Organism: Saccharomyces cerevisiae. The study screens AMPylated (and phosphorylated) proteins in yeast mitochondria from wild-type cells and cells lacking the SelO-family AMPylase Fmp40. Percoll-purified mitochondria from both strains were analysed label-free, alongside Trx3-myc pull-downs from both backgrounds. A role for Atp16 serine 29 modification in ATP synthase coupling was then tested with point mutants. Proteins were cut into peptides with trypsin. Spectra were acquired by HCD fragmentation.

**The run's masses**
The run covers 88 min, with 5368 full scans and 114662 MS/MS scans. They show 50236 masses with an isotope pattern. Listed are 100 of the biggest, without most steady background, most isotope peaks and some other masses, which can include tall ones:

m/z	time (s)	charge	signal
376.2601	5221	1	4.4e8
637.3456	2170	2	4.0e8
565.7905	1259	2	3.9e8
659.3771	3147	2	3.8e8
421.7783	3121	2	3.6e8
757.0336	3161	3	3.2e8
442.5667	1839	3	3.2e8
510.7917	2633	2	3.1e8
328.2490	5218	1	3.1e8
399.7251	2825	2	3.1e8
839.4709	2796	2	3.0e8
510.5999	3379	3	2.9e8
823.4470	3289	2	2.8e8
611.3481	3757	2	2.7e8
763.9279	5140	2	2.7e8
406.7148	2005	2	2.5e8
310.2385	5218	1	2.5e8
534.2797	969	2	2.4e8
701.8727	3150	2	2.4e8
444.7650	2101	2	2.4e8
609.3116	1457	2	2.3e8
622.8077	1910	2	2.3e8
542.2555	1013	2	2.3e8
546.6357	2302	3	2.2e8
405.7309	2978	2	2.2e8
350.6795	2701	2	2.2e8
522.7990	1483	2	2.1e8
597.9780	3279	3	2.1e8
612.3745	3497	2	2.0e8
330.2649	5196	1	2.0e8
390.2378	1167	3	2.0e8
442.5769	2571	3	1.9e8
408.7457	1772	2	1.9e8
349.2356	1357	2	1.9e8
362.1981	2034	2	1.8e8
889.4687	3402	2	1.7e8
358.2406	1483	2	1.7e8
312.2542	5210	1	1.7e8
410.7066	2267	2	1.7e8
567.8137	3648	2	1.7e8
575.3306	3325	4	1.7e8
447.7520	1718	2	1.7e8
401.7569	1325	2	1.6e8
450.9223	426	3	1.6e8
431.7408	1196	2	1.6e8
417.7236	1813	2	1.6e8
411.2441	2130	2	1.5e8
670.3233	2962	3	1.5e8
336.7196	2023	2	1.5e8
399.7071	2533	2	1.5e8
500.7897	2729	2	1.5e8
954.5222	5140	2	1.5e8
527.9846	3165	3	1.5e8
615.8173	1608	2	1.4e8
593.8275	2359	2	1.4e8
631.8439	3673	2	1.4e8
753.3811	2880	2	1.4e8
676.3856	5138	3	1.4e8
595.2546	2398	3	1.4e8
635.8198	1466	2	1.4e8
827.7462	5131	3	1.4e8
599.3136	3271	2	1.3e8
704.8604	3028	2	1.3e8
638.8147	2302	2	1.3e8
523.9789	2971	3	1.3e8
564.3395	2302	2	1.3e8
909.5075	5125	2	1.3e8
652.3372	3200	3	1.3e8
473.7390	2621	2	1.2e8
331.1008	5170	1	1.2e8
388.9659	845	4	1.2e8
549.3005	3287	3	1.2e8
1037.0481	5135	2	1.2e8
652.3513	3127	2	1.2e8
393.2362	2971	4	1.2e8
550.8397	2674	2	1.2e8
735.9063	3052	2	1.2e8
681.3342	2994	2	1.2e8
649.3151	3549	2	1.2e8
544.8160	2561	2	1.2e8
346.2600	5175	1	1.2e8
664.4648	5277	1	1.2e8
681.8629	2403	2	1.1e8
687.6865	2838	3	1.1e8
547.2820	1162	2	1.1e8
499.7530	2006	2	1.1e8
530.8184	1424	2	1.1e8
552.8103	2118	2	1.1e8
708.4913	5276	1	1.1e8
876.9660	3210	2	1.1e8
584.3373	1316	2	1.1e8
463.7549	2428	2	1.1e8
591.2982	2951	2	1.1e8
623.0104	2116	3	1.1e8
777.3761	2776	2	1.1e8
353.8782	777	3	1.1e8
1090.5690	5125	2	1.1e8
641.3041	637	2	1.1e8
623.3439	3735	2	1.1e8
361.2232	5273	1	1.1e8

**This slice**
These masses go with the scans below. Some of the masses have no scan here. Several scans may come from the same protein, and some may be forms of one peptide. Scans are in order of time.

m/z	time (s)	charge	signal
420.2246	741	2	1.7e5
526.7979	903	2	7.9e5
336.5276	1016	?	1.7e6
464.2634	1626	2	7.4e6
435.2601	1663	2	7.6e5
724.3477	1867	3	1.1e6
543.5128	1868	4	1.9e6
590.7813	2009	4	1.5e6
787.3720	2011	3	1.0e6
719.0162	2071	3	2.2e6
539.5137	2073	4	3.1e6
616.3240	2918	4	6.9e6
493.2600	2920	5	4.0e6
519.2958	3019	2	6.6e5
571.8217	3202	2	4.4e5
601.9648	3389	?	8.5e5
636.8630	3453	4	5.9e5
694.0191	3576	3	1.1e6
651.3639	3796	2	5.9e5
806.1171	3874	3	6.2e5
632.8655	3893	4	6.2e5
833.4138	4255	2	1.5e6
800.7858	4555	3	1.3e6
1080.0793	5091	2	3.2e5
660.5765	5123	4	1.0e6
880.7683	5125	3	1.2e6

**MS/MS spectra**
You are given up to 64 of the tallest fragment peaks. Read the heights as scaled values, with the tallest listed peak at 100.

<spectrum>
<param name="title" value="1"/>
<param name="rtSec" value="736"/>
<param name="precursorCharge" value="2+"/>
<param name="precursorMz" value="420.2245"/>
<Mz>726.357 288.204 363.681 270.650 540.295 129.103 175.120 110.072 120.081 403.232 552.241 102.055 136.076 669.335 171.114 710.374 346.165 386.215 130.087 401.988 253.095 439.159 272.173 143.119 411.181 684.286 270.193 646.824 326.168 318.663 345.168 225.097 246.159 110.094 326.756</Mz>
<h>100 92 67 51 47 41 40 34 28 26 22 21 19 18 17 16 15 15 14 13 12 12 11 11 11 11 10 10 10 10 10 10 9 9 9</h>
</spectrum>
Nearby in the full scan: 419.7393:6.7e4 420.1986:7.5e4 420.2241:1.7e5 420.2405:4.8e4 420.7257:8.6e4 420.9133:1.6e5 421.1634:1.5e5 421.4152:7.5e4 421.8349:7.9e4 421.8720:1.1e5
Sequence: IGEHDLR
Certainty: high, 99%
Peak identities: {"726.357": "y6", "288.204": "y2", "363.681": "y6++", "270.650": "y4++", "540.295": "y4", "175.120": "y1", "110.072": "immonium H", "403.232": "y3", "552.241": "b5", "102.055": "immonium E", "669.335": "y5", "171.114": "b2", "253.095": "int HD", "439.159": "int GEHD", "143.119": "a2", "270.193": "y2-H2O", "326.168": "y5-H2O++", "225.097": "int HD-CO"}

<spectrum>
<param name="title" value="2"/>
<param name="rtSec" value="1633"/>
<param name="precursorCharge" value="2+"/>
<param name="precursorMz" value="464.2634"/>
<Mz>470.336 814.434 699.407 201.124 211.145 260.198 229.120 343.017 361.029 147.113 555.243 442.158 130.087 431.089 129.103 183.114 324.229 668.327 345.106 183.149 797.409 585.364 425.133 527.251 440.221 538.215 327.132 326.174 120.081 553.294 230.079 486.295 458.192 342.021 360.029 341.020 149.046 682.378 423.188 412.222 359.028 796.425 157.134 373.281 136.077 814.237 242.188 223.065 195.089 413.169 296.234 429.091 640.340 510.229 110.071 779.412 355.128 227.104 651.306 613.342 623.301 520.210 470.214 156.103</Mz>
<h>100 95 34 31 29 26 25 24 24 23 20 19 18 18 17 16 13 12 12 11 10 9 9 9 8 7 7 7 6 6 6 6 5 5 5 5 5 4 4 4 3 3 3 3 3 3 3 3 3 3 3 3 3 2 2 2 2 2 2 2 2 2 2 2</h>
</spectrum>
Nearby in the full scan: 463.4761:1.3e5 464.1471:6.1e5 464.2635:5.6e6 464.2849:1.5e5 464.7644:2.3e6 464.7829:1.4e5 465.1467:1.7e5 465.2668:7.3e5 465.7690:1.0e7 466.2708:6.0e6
Sequence: IDNDPLIK
Certainty: high, 99%
Peak identities: {"470.336": "y4", "814.434": "y7", "699.407": "y6", "201.124": "a2", "211.145": "int PL", "260.198": "y2", "229.120": "b2", "147.113": "y1", "555.243": "b5", "442.158": "int DNDP", "130.087": "y1-NH3", "129.103": "y1-H2O", "324.229": "int PLI", "668.327": "b6", "345.106": "int DND", "183.149": "int PL-CO", "797.409": "y7-NH3", "585.364": "y5", "527.251": "a5", "538.215": "b5-NH3", "327.132": "int NDP", "326.174": "int DPL", "230.079": "int DN", "458.192": "b4", "682.378": "y6-NH3", "796.425": "y7-H2O", "373.281": "y3", "242.188": "y2-H2O", "651.306": "b6-NH3"}

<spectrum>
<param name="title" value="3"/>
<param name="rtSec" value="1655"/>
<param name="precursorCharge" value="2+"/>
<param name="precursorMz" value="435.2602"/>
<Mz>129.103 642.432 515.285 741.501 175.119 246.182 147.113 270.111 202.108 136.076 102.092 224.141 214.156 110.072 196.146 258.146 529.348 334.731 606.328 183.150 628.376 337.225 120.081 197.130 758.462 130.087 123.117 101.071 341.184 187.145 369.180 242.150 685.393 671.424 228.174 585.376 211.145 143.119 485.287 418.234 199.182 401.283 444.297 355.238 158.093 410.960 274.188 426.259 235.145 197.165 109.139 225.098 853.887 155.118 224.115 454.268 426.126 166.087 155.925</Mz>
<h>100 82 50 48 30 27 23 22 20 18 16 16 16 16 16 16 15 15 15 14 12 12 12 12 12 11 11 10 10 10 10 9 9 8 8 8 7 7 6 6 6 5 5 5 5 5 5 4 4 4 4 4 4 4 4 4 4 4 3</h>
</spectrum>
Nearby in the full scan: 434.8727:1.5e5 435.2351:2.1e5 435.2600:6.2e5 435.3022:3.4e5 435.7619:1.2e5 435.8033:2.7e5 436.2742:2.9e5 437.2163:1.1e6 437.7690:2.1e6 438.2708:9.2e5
Sequence: QLLPGDVK
Certainty: high, 99%
Peak identities: {"129.103": "y1-H2O", "515.285": "y5", "246.182": "y2", "147.113": "y1", "270.111": "int PGD", "224.141": "b2-H2O", "214.156": "a2", "258.146": "y5++", "606.328": "b6-H2O", "628.376": "y6", "337.225": "b3-H2O", "130.087": "y1-NH3", "101.071": "a1", "369.180": "int PGDV", "242.150": "b2", "228.174": "y2-H2O", "418.234": "y4", "355.238": "b3", "426.259": "precursor-H2O++"}

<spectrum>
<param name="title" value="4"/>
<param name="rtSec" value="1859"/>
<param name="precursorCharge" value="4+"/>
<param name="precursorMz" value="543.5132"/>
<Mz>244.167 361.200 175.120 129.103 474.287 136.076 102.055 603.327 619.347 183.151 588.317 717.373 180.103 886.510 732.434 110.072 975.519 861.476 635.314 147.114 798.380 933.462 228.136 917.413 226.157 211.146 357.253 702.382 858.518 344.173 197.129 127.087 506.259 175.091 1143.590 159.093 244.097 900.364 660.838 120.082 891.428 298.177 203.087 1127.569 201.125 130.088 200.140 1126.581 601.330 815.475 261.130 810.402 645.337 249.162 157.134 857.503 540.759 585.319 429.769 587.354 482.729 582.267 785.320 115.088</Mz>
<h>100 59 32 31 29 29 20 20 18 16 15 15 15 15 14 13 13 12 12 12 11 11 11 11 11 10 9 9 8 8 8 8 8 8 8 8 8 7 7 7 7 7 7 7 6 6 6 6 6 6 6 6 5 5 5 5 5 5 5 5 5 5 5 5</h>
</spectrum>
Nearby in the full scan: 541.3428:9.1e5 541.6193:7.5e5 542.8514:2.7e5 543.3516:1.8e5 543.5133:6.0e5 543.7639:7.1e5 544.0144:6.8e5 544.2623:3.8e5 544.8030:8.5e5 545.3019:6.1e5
Sequence: LM(ox)THDGNDKPLSENEIWR
Certainty: high, 99%
Peak identities: {"361.200": "y2", "175.120": "y1", "474.287": "y3", "102.055": "immonium E", "603.327": "y4", "717.373": "y5", "110.072": "immonium H", "933.462": "y7", "344.173": "y2-NH3", "197.129": "b2-CH4SO", "1143.590": "y9", "159.093": "immonium W", "900.364": "b8", "298.177": "b3-CH4SO", "1126.581": "y9-NH3", "261.130": "b2", "585.319": "y4-H2O", "785.320": "b7"}

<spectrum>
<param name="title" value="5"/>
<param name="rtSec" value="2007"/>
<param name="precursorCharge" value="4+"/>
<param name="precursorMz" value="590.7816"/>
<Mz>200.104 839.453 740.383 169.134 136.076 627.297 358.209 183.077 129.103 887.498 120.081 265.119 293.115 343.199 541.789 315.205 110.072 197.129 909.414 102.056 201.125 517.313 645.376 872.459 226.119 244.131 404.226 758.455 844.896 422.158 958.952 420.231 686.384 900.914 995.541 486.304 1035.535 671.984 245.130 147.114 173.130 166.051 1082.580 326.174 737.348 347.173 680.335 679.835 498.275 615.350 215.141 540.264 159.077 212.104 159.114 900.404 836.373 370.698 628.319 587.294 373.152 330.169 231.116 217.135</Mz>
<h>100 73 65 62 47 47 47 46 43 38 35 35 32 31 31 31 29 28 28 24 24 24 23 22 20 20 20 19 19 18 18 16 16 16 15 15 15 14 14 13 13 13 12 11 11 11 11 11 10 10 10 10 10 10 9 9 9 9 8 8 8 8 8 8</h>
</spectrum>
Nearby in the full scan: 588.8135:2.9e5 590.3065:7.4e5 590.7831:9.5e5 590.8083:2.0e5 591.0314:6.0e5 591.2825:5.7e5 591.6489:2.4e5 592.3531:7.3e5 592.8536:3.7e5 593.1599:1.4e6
Sequence: AQFPVETNN(deam)GEHYWAEKPNK
Certainty: fairly high, 90%
Peak identities: {"200.104": "b2", "136.076": "immonium Y", "358.209": "y3", "183.077": "b2-NH3", "129.103": "y1-H2O", "120.081": "immonium F", "110.072": "immonium H", "909.414": "y15++", "102.056": "immonium E", "872.459": "y7", "244.131": "y2-NH3", "844.896": "y14++", "958.952": "y16++", "686.384": "y6", "900.914": "y15-NH3++", "486.304": "y4", "1035.535": "y8", "671.984": "y17+++", "147.114": "y1", "326.174": "int PVE", "737.348": "y12++", "347.173": "b3", "680.335": "y11++ isotope", "679.835": "y11++", "615.350": "y5", "900.404": "y15-H2O++", "836.373": "y14-NH3++", "330.169": "int VET"}

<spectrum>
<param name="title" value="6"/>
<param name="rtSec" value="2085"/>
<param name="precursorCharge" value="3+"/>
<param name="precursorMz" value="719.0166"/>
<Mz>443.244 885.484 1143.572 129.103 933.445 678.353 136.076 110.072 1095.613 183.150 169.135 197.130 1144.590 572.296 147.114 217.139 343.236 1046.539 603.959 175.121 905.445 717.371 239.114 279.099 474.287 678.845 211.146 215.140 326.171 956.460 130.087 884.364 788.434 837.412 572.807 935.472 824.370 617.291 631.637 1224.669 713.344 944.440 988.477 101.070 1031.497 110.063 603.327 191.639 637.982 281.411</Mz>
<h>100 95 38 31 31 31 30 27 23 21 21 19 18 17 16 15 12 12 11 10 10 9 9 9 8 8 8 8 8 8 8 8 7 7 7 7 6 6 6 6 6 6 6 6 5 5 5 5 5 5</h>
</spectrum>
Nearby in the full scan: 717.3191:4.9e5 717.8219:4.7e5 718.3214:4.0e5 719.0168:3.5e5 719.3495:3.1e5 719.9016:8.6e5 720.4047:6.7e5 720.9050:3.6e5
Compared with scan 4, the neutral mass is about 16.00 Da lighter. Shared peaks include scan 4's y1, y3, y4, y5, y7 and y9. Moved by the same mass: that scan's b8 to 884.364.
Sequence: LMTHDGNDKPLSENEIWR
Certainty: high, 98%
Peak identities: {"1143.572": "y9", "933.445": "y7", "110.072": "immonium H", "572.296": "y9++", "217.139": "a2", "1046.539": "y8", "603.959": "y15+++", "175.121": "y1", "905.445": "y15++", "717.371": "y5", "474.287": "y3", "884.364": "b8", "713.344": "precursor-NH3+++", "603.327": "y4"}

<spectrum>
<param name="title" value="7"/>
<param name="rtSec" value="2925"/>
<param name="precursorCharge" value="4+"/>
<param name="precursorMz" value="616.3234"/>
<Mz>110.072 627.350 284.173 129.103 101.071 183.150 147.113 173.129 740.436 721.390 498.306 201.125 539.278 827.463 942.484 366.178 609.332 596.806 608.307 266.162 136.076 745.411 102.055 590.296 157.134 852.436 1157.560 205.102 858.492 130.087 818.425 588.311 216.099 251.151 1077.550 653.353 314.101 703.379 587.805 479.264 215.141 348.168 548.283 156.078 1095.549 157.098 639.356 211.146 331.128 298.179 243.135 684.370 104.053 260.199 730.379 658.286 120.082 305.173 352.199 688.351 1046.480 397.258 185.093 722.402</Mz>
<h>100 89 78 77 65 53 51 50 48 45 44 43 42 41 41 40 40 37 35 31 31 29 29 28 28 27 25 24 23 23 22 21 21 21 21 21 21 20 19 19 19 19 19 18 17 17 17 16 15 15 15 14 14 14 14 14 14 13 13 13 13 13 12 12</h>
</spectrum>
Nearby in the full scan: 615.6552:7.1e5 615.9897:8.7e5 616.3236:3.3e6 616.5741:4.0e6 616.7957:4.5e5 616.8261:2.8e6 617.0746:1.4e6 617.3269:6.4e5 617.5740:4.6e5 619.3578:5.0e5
Sequence: EVHLELMKDPISQDSLETIHK
Certainty: high, 99%
Peak identities: {"110.072": "immonium H", "627.350": "y5", "284.173": "y2", "129.103": "y1-H2O", "101.071": "immonium Q", "183.150": "int PI-CO", "147.113": "y1", "740.436": "y6", "721.390": "b6", "498.306": "y4", "201.125": "a2", "539.278": "b9-H2O++", "827.463": "y7", "942.484": "y8", "366.178": "b3", "609.332": "y5-H2O", "596.806": "b10++", "608.307": "b5", "266.162": "y2-H2O", "102.055": "a1", "590.296": "b5-H2O", "852.436": "b7", "130.087": "y1-NH3", "588.311": "b10-H2O++ isotope", "216.099": "int SQ", "251.151": "int HL", "1077.550": "b9-H2O", "653.353": "b11++", "703.379": "b6-H2O", "587.805": "b10-H2O++", "479.264": "b4", "215.141": "int TI", "348.168": "b3-H2O", "548.283": "b9++", "1095.549": "b9", "211.146": "int PI", "331.128": "int SQD", "298.179": "int PIS", "243.135": "int LE", "684.370": "y12++", "104.053": "immonium M", "305.173": "y5-H2O++", "352.199": "b6-H2O++", "688.351": "b12-NH3++", "397.258": "y3"}

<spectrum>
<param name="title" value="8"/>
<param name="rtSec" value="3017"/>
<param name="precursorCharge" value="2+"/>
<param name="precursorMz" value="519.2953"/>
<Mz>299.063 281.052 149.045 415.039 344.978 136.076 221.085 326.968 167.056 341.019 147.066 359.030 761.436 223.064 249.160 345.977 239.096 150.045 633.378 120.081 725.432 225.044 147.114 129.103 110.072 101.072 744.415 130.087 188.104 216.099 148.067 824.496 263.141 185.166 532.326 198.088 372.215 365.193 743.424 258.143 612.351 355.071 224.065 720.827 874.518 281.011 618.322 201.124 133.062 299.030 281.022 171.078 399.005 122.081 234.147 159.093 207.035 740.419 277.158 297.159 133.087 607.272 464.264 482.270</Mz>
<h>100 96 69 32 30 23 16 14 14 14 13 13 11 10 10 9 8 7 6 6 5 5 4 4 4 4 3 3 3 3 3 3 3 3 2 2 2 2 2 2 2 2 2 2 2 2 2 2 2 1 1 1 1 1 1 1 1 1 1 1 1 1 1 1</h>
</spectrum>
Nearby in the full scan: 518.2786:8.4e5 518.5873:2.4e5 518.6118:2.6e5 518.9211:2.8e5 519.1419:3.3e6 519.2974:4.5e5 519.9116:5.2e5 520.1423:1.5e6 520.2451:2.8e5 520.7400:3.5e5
Sequence: YLQTIRPF
Certainty: fairly high, 85%
Peak identities: {"136.076": "immonium Y", "761.436": "y6", "249.160": "a2", "633.378": "y5", "120.081": "immonium F", "101.072": "immonium Q", "744.415": "y6-NH3", "263.141": "y2", "532.326": "y4", "372.215": "y6-H2O++", "743.424": "y6-H2O", "874.518": "y7", "277.158": "b2"}

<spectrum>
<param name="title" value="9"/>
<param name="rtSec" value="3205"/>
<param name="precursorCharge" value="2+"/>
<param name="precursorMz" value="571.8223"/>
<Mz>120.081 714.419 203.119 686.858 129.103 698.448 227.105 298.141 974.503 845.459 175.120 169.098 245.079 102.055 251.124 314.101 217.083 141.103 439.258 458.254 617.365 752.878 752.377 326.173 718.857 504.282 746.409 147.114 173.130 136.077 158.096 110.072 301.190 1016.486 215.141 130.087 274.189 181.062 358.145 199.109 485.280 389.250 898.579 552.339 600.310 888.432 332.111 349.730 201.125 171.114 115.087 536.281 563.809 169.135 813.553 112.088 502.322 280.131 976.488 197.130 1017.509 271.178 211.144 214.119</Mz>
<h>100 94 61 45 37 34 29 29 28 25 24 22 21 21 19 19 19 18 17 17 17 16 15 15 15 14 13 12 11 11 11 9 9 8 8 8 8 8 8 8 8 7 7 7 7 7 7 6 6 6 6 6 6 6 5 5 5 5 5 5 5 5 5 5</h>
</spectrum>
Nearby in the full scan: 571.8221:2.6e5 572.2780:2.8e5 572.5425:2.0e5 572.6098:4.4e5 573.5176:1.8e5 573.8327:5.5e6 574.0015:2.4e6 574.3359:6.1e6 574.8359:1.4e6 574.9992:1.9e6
Sequence: DESLPVEIIK
Certainty: fairly high, 90%
Peak identities: {"129.103": "y1-H2O", "698.448": "y6", "245.079": "b2", "102.055": "immonium E", "314.101": "b3-H2O", "217.083": "a2", "147.114": "y1", "130.087": "y1-NH3", "898.579": "y8", "332.111": "b3", "349.730": "y6++", "502.322": "y4"}

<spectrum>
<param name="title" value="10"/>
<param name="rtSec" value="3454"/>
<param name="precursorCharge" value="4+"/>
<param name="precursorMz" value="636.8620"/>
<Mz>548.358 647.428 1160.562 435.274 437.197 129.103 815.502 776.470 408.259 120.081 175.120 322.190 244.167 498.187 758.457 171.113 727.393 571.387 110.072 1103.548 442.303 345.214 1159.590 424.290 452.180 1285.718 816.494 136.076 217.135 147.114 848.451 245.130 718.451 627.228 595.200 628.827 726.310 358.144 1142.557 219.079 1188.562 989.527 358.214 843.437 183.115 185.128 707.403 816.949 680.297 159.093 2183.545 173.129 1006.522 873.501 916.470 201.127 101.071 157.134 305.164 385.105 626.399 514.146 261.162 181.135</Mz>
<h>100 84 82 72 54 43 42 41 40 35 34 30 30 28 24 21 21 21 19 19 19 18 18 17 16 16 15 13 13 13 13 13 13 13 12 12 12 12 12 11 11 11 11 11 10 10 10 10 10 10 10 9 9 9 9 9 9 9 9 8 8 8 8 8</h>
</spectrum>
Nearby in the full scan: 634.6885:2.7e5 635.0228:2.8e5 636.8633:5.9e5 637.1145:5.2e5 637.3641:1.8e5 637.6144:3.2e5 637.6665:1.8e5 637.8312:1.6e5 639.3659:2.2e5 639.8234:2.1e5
Sequence: KVITPSSTVAM(ox)KPMELPFIITPK
Certainty: fairly high, 85%
Alternative assignments: KVITPSSTVAMKPM(ox)ELPFIITPK (very low, 5%)
Positional isomers that this scan does not fully resolve.
Peak identities (first sequence): {"129.103": "y1-H2O", "815.502": "y7", "408.259": "y7++", "120.081": "immonium F", "244.167": "y2", "571.387": "y5", "442.303": "b4", "345.214": "y3", "424.290": "b4-H2O", "1285.718": "y11", "147.114": "y1", "718.451": "y6", "358.144": "int PME", "358.214": "int LPF", "707.403": "y12++", "626.399": "b6"}

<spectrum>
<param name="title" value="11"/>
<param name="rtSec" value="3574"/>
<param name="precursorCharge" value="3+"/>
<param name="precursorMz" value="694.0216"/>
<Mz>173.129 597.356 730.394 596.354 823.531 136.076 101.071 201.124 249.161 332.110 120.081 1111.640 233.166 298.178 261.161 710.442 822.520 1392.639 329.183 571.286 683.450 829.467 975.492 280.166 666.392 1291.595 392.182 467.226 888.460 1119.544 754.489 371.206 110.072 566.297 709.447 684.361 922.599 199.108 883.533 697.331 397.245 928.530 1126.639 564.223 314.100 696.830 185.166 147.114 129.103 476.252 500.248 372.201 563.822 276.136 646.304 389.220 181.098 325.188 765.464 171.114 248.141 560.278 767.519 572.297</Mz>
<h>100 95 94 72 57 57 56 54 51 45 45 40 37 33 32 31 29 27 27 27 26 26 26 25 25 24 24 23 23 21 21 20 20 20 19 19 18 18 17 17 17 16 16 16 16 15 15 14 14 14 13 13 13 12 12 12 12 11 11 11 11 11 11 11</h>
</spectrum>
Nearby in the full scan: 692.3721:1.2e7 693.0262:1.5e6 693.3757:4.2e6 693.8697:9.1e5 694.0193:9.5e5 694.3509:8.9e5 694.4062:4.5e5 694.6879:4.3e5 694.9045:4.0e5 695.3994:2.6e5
Sequence: SLQFLVTGN(deam)GSSGFLAEHSK
Certainty: high, 98%
Peak identities: {"173.129": "a2", "101.071": "immonium Q", "201.124": "b2", "120.081": "immonium F", "1392.639": "y14", "329.183": "b3", "571.286": "y5", "975.492": "y9", "1291.595": "y13", "888.460": "y8", "1119.544": "y11", "371.206": "y3", "110.072": "immonium H", "697.331": "y14++ isotope", "696.830": "y14++", "147.114": "y1", "129.103": "y1-H2O", "476.252": "b4", "500.248": "y4", "646.304": "y13++", "389.220": "int LQF", "560.278": "y11++"}

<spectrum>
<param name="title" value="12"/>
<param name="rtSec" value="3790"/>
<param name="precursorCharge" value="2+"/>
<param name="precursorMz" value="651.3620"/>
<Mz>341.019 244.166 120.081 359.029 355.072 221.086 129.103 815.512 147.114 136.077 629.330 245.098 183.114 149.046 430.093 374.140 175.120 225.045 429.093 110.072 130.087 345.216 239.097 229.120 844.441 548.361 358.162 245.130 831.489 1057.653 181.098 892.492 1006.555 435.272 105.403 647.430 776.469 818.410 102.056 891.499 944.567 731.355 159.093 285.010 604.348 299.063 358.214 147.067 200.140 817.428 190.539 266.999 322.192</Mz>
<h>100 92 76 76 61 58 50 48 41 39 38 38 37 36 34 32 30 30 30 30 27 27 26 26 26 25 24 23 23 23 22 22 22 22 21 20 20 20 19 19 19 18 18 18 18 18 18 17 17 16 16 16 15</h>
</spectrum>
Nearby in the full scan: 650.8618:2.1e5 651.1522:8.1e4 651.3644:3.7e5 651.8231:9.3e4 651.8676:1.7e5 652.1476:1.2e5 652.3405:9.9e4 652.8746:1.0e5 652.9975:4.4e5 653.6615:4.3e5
Relative to scan 10, the neutral mass is about 1242.71 Da lighter. Recurring here: that scan's y1, y2, y3 and y7.
Sequence: PM(ox)ELPFIITPK
Certainty: high, 99%
Peak identities: {"244.166": "y2", "120.081": "immonium F", "129.103": "y1-H2O", "815.512": "y7", "147.114": "y1", "245.098": "b2", "374.140": "b3", "130.087": "y1-NH3", "345.216": "y3", "844.441": "b7", "1057.653": "y9", "181.098": "b2-CH4SO", "102.056": "immonium E", "731.355": "b6", "358.214": "int LPF"}

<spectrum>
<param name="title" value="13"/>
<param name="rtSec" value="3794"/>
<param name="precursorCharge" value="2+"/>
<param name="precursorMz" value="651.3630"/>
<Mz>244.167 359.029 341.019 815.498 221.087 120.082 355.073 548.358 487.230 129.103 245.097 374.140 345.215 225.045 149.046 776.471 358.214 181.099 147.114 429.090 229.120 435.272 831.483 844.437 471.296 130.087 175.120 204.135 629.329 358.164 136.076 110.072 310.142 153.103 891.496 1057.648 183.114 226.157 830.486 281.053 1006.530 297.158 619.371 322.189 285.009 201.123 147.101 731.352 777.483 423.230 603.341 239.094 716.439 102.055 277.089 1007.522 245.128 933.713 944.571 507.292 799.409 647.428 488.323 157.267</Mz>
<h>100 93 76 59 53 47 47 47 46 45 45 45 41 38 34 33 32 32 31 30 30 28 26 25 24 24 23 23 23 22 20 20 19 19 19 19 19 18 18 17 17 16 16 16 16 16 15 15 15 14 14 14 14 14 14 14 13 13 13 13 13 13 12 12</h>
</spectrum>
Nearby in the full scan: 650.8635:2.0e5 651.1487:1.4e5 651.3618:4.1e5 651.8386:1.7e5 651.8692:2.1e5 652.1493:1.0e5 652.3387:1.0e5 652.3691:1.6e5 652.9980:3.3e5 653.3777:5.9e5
The same precursor as scan 12 and at about the same time. Recurring here: scan 12's b3, b6, b7, y1, y2, y3, y7 and y9.
Sequence: PM(ox)ELPFIITPK
Certainty: high, 98%
Peak identities: {"244.167": "y2", "815.498": "y7", "120.082": "immonium F", "487.230": "b4", "129.103": "y1-H2O", "245.097": "b2", "374.140": "b3", "345.215": "y3", "358.214": "int LPF", "181.099": "b2-CH4SO", "147.114": "y1", "844.437": "b7", "130.087": "y1-NH3", "310.142": "b3-CH4SO", "1057.648": "y9", "226.157": "y2-H2O", "619.371": "precursor-CH4SO++", "731.352": "b6", "423.230": "b4-CH4SO", "102.055": "immonium E"}

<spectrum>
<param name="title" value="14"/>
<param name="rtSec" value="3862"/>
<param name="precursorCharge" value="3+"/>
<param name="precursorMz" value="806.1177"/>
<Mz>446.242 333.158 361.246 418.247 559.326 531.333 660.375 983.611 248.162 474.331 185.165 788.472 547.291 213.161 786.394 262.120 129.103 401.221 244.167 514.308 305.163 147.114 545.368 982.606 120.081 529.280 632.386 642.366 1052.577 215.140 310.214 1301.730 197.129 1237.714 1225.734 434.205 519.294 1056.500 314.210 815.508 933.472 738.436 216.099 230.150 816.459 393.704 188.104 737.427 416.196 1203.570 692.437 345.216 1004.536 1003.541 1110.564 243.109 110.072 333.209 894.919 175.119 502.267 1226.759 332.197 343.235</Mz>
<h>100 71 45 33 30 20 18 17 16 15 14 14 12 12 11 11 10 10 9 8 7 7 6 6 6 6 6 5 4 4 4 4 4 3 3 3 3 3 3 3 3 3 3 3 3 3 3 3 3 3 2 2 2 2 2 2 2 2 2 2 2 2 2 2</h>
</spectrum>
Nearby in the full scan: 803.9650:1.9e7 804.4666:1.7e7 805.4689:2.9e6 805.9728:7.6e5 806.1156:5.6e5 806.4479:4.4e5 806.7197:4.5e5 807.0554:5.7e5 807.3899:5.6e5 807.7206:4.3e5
Against scan 10, the neutral mass is about 128.09 Da lighter. Recurring here: scan 10's y1, y2, y3 and y7. Shifted by that mass: scan 10's b4 to 314.210 (b3 here).
Sequence: VITPSSTVAMKPM(ox)ELPFIITPK
Certainty: fairly high, 85%
Alternative assignments: VITPSSTVAM(ox)KPMELPFIITPK (very low, 5%)
Positional isomers that this scan does not fully resolve.
Peak identities (first sequence): {"185.165": "a2", "213.161": "b2", "129.103": "y1-H2O", "244.167": "y2", "147.114": "y1", "120.081": "immonium F", "642.366": "y11-H2O++", "1301.730": "y11", "314.210": "b3", "815.508": "y7", "816.459": "y14++", "345.216": "y3", "1003.541": "y18++"}

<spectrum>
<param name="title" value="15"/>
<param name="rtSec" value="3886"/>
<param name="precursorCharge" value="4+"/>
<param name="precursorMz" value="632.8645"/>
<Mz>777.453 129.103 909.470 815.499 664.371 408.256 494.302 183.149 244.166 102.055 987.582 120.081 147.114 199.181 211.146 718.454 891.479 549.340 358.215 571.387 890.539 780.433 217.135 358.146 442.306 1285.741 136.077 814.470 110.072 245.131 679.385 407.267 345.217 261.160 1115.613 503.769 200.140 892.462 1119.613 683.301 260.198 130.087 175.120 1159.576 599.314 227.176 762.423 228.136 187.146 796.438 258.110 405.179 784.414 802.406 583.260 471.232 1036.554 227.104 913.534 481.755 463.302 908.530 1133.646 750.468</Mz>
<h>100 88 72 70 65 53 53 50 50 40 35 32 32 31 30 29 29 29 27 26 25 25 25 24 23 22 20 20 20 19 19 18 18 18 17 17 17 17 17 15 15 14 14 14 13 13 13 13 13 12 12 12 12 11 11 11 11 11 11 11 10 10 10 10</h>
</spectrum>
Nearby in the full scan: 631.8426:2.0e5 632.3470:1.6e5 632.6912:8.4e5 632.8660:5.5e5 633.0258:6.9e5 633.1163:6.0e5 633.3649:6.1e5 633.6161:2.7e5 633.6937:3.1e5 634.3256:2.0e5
Relative to scan 10, this peptide measures about 15.99 Da lighter. The peaks in common include that scan's y1, y2, y3, y5, y6, y7, y7++ and y11.
Sequence: KVITPSSTVAMKPMELPFIITPK
Certainty: high, 99%
Peak identities: {"129.103": "y1-H2O", "815.499": "y7", "408.256": "y7++", "244.166": "y2", "102.055": "immonium E", "120.081": "immonium F", "147.114": "y1", "211.146": "b2-NH3", "718.454": "y6", "358.215": "int LPF", "571.387": "y5", "358.146": "int PME", "442.306": "b4", "1285.741": "y11", "814.470": "b8", "345.217": "y3", "1115.613": "b11", "130.087": "y1-NH3", "762.423": "b21+++", "471.232": "int PMEL", "913.534": "b9"}

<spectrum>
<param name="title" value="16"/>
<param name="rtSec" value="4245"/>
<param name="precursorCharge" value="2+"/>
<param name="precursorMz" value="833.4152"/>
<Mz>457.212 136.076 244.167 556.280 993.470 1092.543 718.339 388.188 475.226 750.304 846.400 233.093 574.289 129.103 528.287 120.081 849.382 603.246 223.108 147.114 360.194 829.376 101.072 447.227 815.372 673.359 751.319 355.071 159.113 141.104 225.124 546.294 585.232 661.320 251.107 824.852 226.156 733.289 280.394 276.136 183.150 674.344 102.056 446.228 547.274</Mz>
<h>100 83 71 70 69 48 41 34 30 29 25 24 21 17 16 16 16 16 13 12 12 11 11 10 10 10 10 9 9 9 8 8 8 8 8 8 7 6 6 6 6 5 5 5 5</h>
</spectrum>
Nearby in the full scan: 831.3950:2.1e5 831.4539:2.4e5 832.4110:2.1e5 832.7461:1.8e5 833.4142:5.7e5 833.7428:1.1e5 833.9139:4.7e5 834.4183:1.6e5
Sequence: (pyro)-QLYSVVFQGSQSDPK
Certainty: high, 99%
Peak identities: {"457.212": "b4-H2O", "136.076": "immonium Y", "244.167": "y2", "556.280": "b5-H2O", "993.470": "y9", "1092.543": "b10", "718.339": "y7", "388.188": "b3", "475.226": "b4", "846.400": "y8", "574.289": "b5", "129.103": "y1-H2O", "120.081": "immonium F", "147.114": "y1", "360.194": "a3", "829.376": "y8-NH3", "101.072": "immonium Q", "447.227": "a4", "673.359": "b6", "225.124": "b2", "546.294": "a5", "661.320": "y6", "226.156": "y2-H2O", "276.136": "int FQ", "446.228": "y4"}

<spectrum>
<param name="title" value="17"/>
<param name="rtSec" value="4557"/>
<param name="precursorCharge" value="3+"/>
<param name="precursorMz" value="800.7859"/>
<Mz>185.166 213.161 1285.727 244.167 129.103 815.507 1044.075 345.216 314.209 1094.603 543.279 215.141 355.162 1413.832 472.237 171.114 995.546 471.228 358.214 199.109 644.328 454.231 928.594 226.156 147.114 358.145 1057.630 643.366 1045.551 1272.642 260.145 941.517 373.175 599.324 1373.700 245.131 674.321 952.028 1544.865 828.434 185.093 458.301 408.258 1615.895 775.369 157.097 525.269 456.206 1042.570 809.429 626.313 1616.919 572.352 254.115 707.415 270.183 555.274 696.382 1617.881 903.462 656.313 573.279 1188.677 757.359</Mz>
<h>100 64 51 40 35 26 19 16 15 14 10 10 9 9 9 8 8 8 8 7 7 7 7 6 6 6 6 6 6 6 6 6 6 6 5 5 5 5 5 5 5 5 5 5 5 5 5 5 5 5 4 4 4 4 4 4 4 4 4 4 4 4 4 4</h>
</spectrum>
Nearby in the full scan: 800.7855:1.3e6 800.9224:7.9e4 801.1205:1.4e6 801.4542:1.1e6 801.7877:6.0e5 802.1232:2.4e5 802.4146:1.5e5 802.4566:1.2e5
Compared with scan 14, this peptide measures about 16.00 Da lighter. Recurring here: that scan's b2, b3, y1, y2, y3 and y7. Moved by the same mass, divided by the ion's charge: that scan's y11 to 1285.727, y18++ to 995.546.
Sequence: VITPSSTVAMKPMELPFIITPK
Certainty: high, 99%
Peak identities: {"185.166": "a2", "213.161": "b2", "1285.727": "y11", "244.167": "y2", "129.103": "y1-H2O", "815.507": "y7", "1044.075": "y19++", "345.216": "y3", "314.209": "b3", "1094.603": "y20++", "543.279": "int PSSTVA", "215.141": "int IT", "1413.832": "y12", "171.114": "int VA", "995.546": "y18++", "471.228": "int PMEL", "358.214": "int LPF", "199.109": "int TP", "928.594": "y8", "226.156": "y2-H2O", "147.114": "y1", "358.145": "int PME", "1057.630": "y9", "643.366": "y11++", "260.145": "int MK", "373.175": "int TPSS", "245.131": "int PF", "952.028": "y17++", "1544.865": "y13", "185.093": "int PS", "458.301": "y4", "408.258": "y7++", "1615.895": "y14", "157.097": "int PS-CO", "707.415": "y12++", "696.382": "y19+++", "1188.677": "y10"}

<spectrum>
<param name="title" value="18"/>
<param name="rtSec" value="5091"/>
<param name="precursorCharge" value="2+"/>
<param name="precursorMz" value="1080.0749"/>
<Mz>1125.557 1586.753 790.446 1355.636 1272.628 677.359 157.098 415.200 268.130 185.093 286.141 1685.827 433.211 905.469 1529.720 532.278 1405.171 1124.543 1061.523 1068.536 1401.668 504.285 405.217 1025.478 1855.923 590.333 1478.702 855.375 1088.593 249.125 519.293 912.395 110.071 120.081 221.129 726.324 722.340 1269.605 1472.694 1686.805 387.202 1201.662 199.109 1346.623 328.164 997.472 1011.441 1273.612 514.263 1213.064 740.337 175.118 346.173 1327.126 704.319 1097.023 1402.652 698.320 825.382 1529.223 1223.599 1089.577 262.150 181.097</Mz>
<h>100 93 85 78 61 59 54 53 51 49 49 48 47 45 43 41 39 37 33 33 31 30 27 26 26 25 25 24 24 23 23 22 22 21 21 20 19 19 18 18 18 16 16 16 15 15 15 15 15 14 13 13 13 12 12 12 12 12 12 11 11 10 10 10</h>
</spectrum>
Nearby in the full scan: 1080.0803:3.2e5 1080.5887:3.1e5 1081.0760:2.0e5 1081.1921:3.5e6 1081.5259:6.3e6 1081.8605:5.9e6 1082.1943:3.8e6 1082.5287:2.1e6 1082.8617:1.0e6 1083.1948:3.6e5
Sequence: VTLTDGASNVIGEDSLLDVLK
Certainty: low, 60%
Peak identities: {"1355.636": "b14-NH3", "1685.827": "b17", "1088.593": "y10", "1201.662": "y11"}

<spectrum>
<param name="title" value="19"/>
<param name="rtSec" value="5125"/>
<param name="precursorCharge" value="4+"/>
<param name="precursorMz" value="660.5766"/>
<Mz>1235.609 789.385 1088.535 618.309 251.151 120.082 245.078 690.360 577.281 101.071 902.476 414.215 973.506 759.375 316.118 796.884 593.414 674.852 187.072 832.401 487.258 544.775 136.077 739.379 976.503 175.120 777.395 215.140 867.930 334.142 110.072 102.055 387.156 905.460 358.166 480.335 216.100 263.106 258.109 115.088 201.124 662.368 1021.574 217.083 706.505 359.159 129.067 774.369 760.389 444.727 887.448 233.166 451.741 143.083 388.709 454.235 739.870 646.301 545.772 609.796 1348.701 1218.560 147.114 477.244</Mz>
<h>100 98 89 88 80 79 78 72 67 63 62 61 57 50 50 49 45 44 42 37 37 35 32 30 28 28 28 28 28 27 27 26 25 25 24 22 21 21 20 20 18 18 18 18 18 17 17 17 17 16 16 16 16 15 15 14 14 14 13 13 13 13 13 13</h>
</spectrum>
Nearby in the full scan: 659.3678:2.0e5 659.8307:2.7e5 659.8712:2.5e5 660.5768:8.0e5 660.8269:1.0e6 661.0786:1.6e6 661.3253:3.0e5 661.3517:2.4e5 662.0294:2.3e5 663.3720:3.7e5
Sequence: LHYYLSQAADEIFDALENENKR
Certainty: high, 99%
Peak identities: {"1235.609": "y10", "789.385": "y6", "1088.535": "y9", "618.309": "y10++", "251.151": "b2", "120.082": "immonium F", "245.078": "int DE", "690.360": "b5", "577.281": "b4", "101.071": "immonium Q", "902.476": "y7", "414.215": "b3", "973.506": "y8", "759.375": "b6-H2O", "316.118": "int ADE", "796.884": "y13++", "674.852": "y11++", "187.072": "int AD", "832.401": "y14++", "487.258": "y8++", "544.775": "y9++", "136.077": "immonium Y", "739.379": "y12++", "976.503": "b8", "175.120": "y1", "777.395": "b6", "867.930": "y15++", "334.142": "int FDA", "110.072": "immonium H", "102.055": "immonium E", "387.156": "int AADE", "905.460": "b7", "358.166": "int DEI", "216.100": "int SQ", "263.106": "int FD", "258.109": "int AAD", "115.088": "int AA-CO", "201.124": "int LS", "662.368": "a5", "217.083": "int DE-CO", "444.727": "b7-NH3++", "887.448": "b7-H2O", "451.741": "y7++", "143.083": "int AA", "646.301": "b11++", "609.796": "y10-NH3++", "1348.701": "y11", "1218.560": "y10-NH3"}

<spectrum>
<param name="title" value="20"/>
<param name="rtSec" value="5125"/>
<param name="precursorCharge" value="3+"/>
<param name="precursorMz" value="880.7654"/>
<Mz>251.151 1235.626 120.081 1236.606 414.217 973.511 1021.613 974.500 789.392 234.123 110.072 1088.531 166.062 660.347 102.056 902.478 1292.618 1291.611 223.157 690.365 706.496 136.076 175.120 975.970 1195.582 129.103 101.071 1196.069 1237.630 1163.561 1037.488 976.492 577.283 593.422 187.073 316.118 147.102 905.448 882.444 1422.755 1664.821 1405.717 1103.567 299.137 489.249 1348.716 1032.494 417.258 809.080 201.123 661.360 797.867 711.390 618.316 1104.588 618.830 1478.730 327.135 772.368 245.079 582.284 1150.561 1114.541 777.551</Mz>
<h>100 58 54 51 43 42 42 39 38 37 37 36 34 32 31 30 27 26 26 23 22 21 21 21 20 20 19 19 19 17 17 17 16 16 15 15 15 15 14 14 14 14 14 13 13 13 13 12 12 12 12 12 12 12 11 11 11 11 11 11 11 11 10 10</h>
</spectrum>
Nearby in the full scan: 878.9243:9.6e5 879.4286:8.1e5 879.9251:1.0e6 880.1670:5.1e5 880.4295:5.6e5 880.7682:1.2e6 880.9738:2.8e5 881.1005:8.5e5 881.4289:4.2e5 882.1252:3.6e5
Sequence: LHYYLSQAADEIFDALENENKR selected as M+1
Certainty: low, 45%
Alternative assignments: LHYYLSQ(deam)AADEIFDALENENKR (very low, 10%)
Either deamidation, or the instrument picked a heavier isotope.
Peak identities (first sequence): {"251.151": "b2", "1235.626": "y10", "120.081": "immonium F", "414.217": "b3", "973.511": "y8", "789.392": "y6", "110.072": "immonium H", "1088.531": "y9", "660.347": "y5", "102.056": "immonium E", "902.478": "y7", "1292.618": "b11 isotope", "1291.611": "b11", "223.157": "a2", "690.365": "b5", "136.076": "immonium Y", "175.120": "y1", "101.071": "immonium Q", "976.492": "b8", "577.283": "b4", "187.073": "int AD", "316.118": "int ADE", "905.448": "b7", "1348.716": "y11", "417.258": "y3", "201.123": "int LS", "618.316": "y10++", "327.135": "int YY", "772.368": "y6-NH3", "245.079": "int DE"}

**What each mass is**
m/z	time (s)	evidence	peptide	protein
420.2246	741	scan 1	IGEHDLR	CAT2
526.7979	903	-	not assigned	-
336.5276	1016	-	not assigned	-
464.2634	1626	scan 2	IDNDPLIK	CAT2
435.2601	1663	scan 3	QLLPGDVK	NGL1
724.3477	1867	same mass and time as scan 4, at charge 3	LM(ox)THDGNDKPLSENEIWR	CAT2
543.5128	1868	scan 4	LM(ox)THDGNDKPLSENEIWR	CAT2
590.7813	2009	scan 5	AQFPVETNN(deam)GEHYWAEKPNK	CAT2
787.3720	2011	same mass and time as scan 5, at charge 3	AQFPVETNN(deam)GEHYWAEKPNK	CAT2
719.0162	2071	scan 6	LMTHDGNDKPLSENEIWR	CAT2
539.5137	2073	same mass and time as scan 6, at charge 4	LMTHDGNDKPLSENEIWR	CAT2
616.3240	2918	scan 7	EVHLELMKDPISQDSLETIHK	CAT2
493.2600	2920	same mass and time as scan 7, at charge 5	EVHLELMKDPISQDSLETIHK	CAT2
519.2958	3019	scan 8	YLQTIRPF	CAT2
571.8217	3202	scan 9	DESLPVEIIK	CAT2
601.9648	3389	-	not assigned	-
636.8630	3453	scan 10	KVITPSSTVAM(ox)KPMELPFIITPK (site uncertain)	CAT2
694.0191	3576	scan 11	SLQFLVTGN(deam)GSSGFLAEHSK	CAT2
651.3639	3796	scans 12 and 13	PM(ox)ELPFIITPK	CAT2
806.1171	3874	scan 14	VITPSSTVAMKPM(ox)ELPFIITPK (site uncertain)	CAT2
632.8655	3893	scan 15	KVITPSSTVAMKPMELPFIITPK	CAT2
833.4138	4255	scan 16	(pyro)-QLYSVVFQGSQSDPK	CAT2
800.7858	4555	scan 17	VITPSSTVAMKPMELPFIITPK	CAT2
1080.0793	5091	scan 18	VTLTDGASNVIGEDSLLDVLK (uncertain)	NGL1, if the peptide is right
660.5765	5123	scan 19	LHYYLSQAADEIFDALENENKR	CAT2
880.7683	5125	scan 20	LHYYLSQAADEIFDALENENKR selected as M+1 (only a guess)	CAT2, if the peptide is right

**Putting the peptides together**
- Scans 1, 2, 4, 5, 6, 7, 8, 9, 10, 11, 12, 13, 14, 15, 16, 17 and 19: 13 peptides of Carnitine O-acetyltransferase, mitochondrial (CAT2, P32796). These scans cover residues 35-54, 89-96, 172-179, 196-205, 256-288, 305-325, 361-380, 408-430, 446-452 and 645-666 of its 670 residues. Scan 20 may belong here too.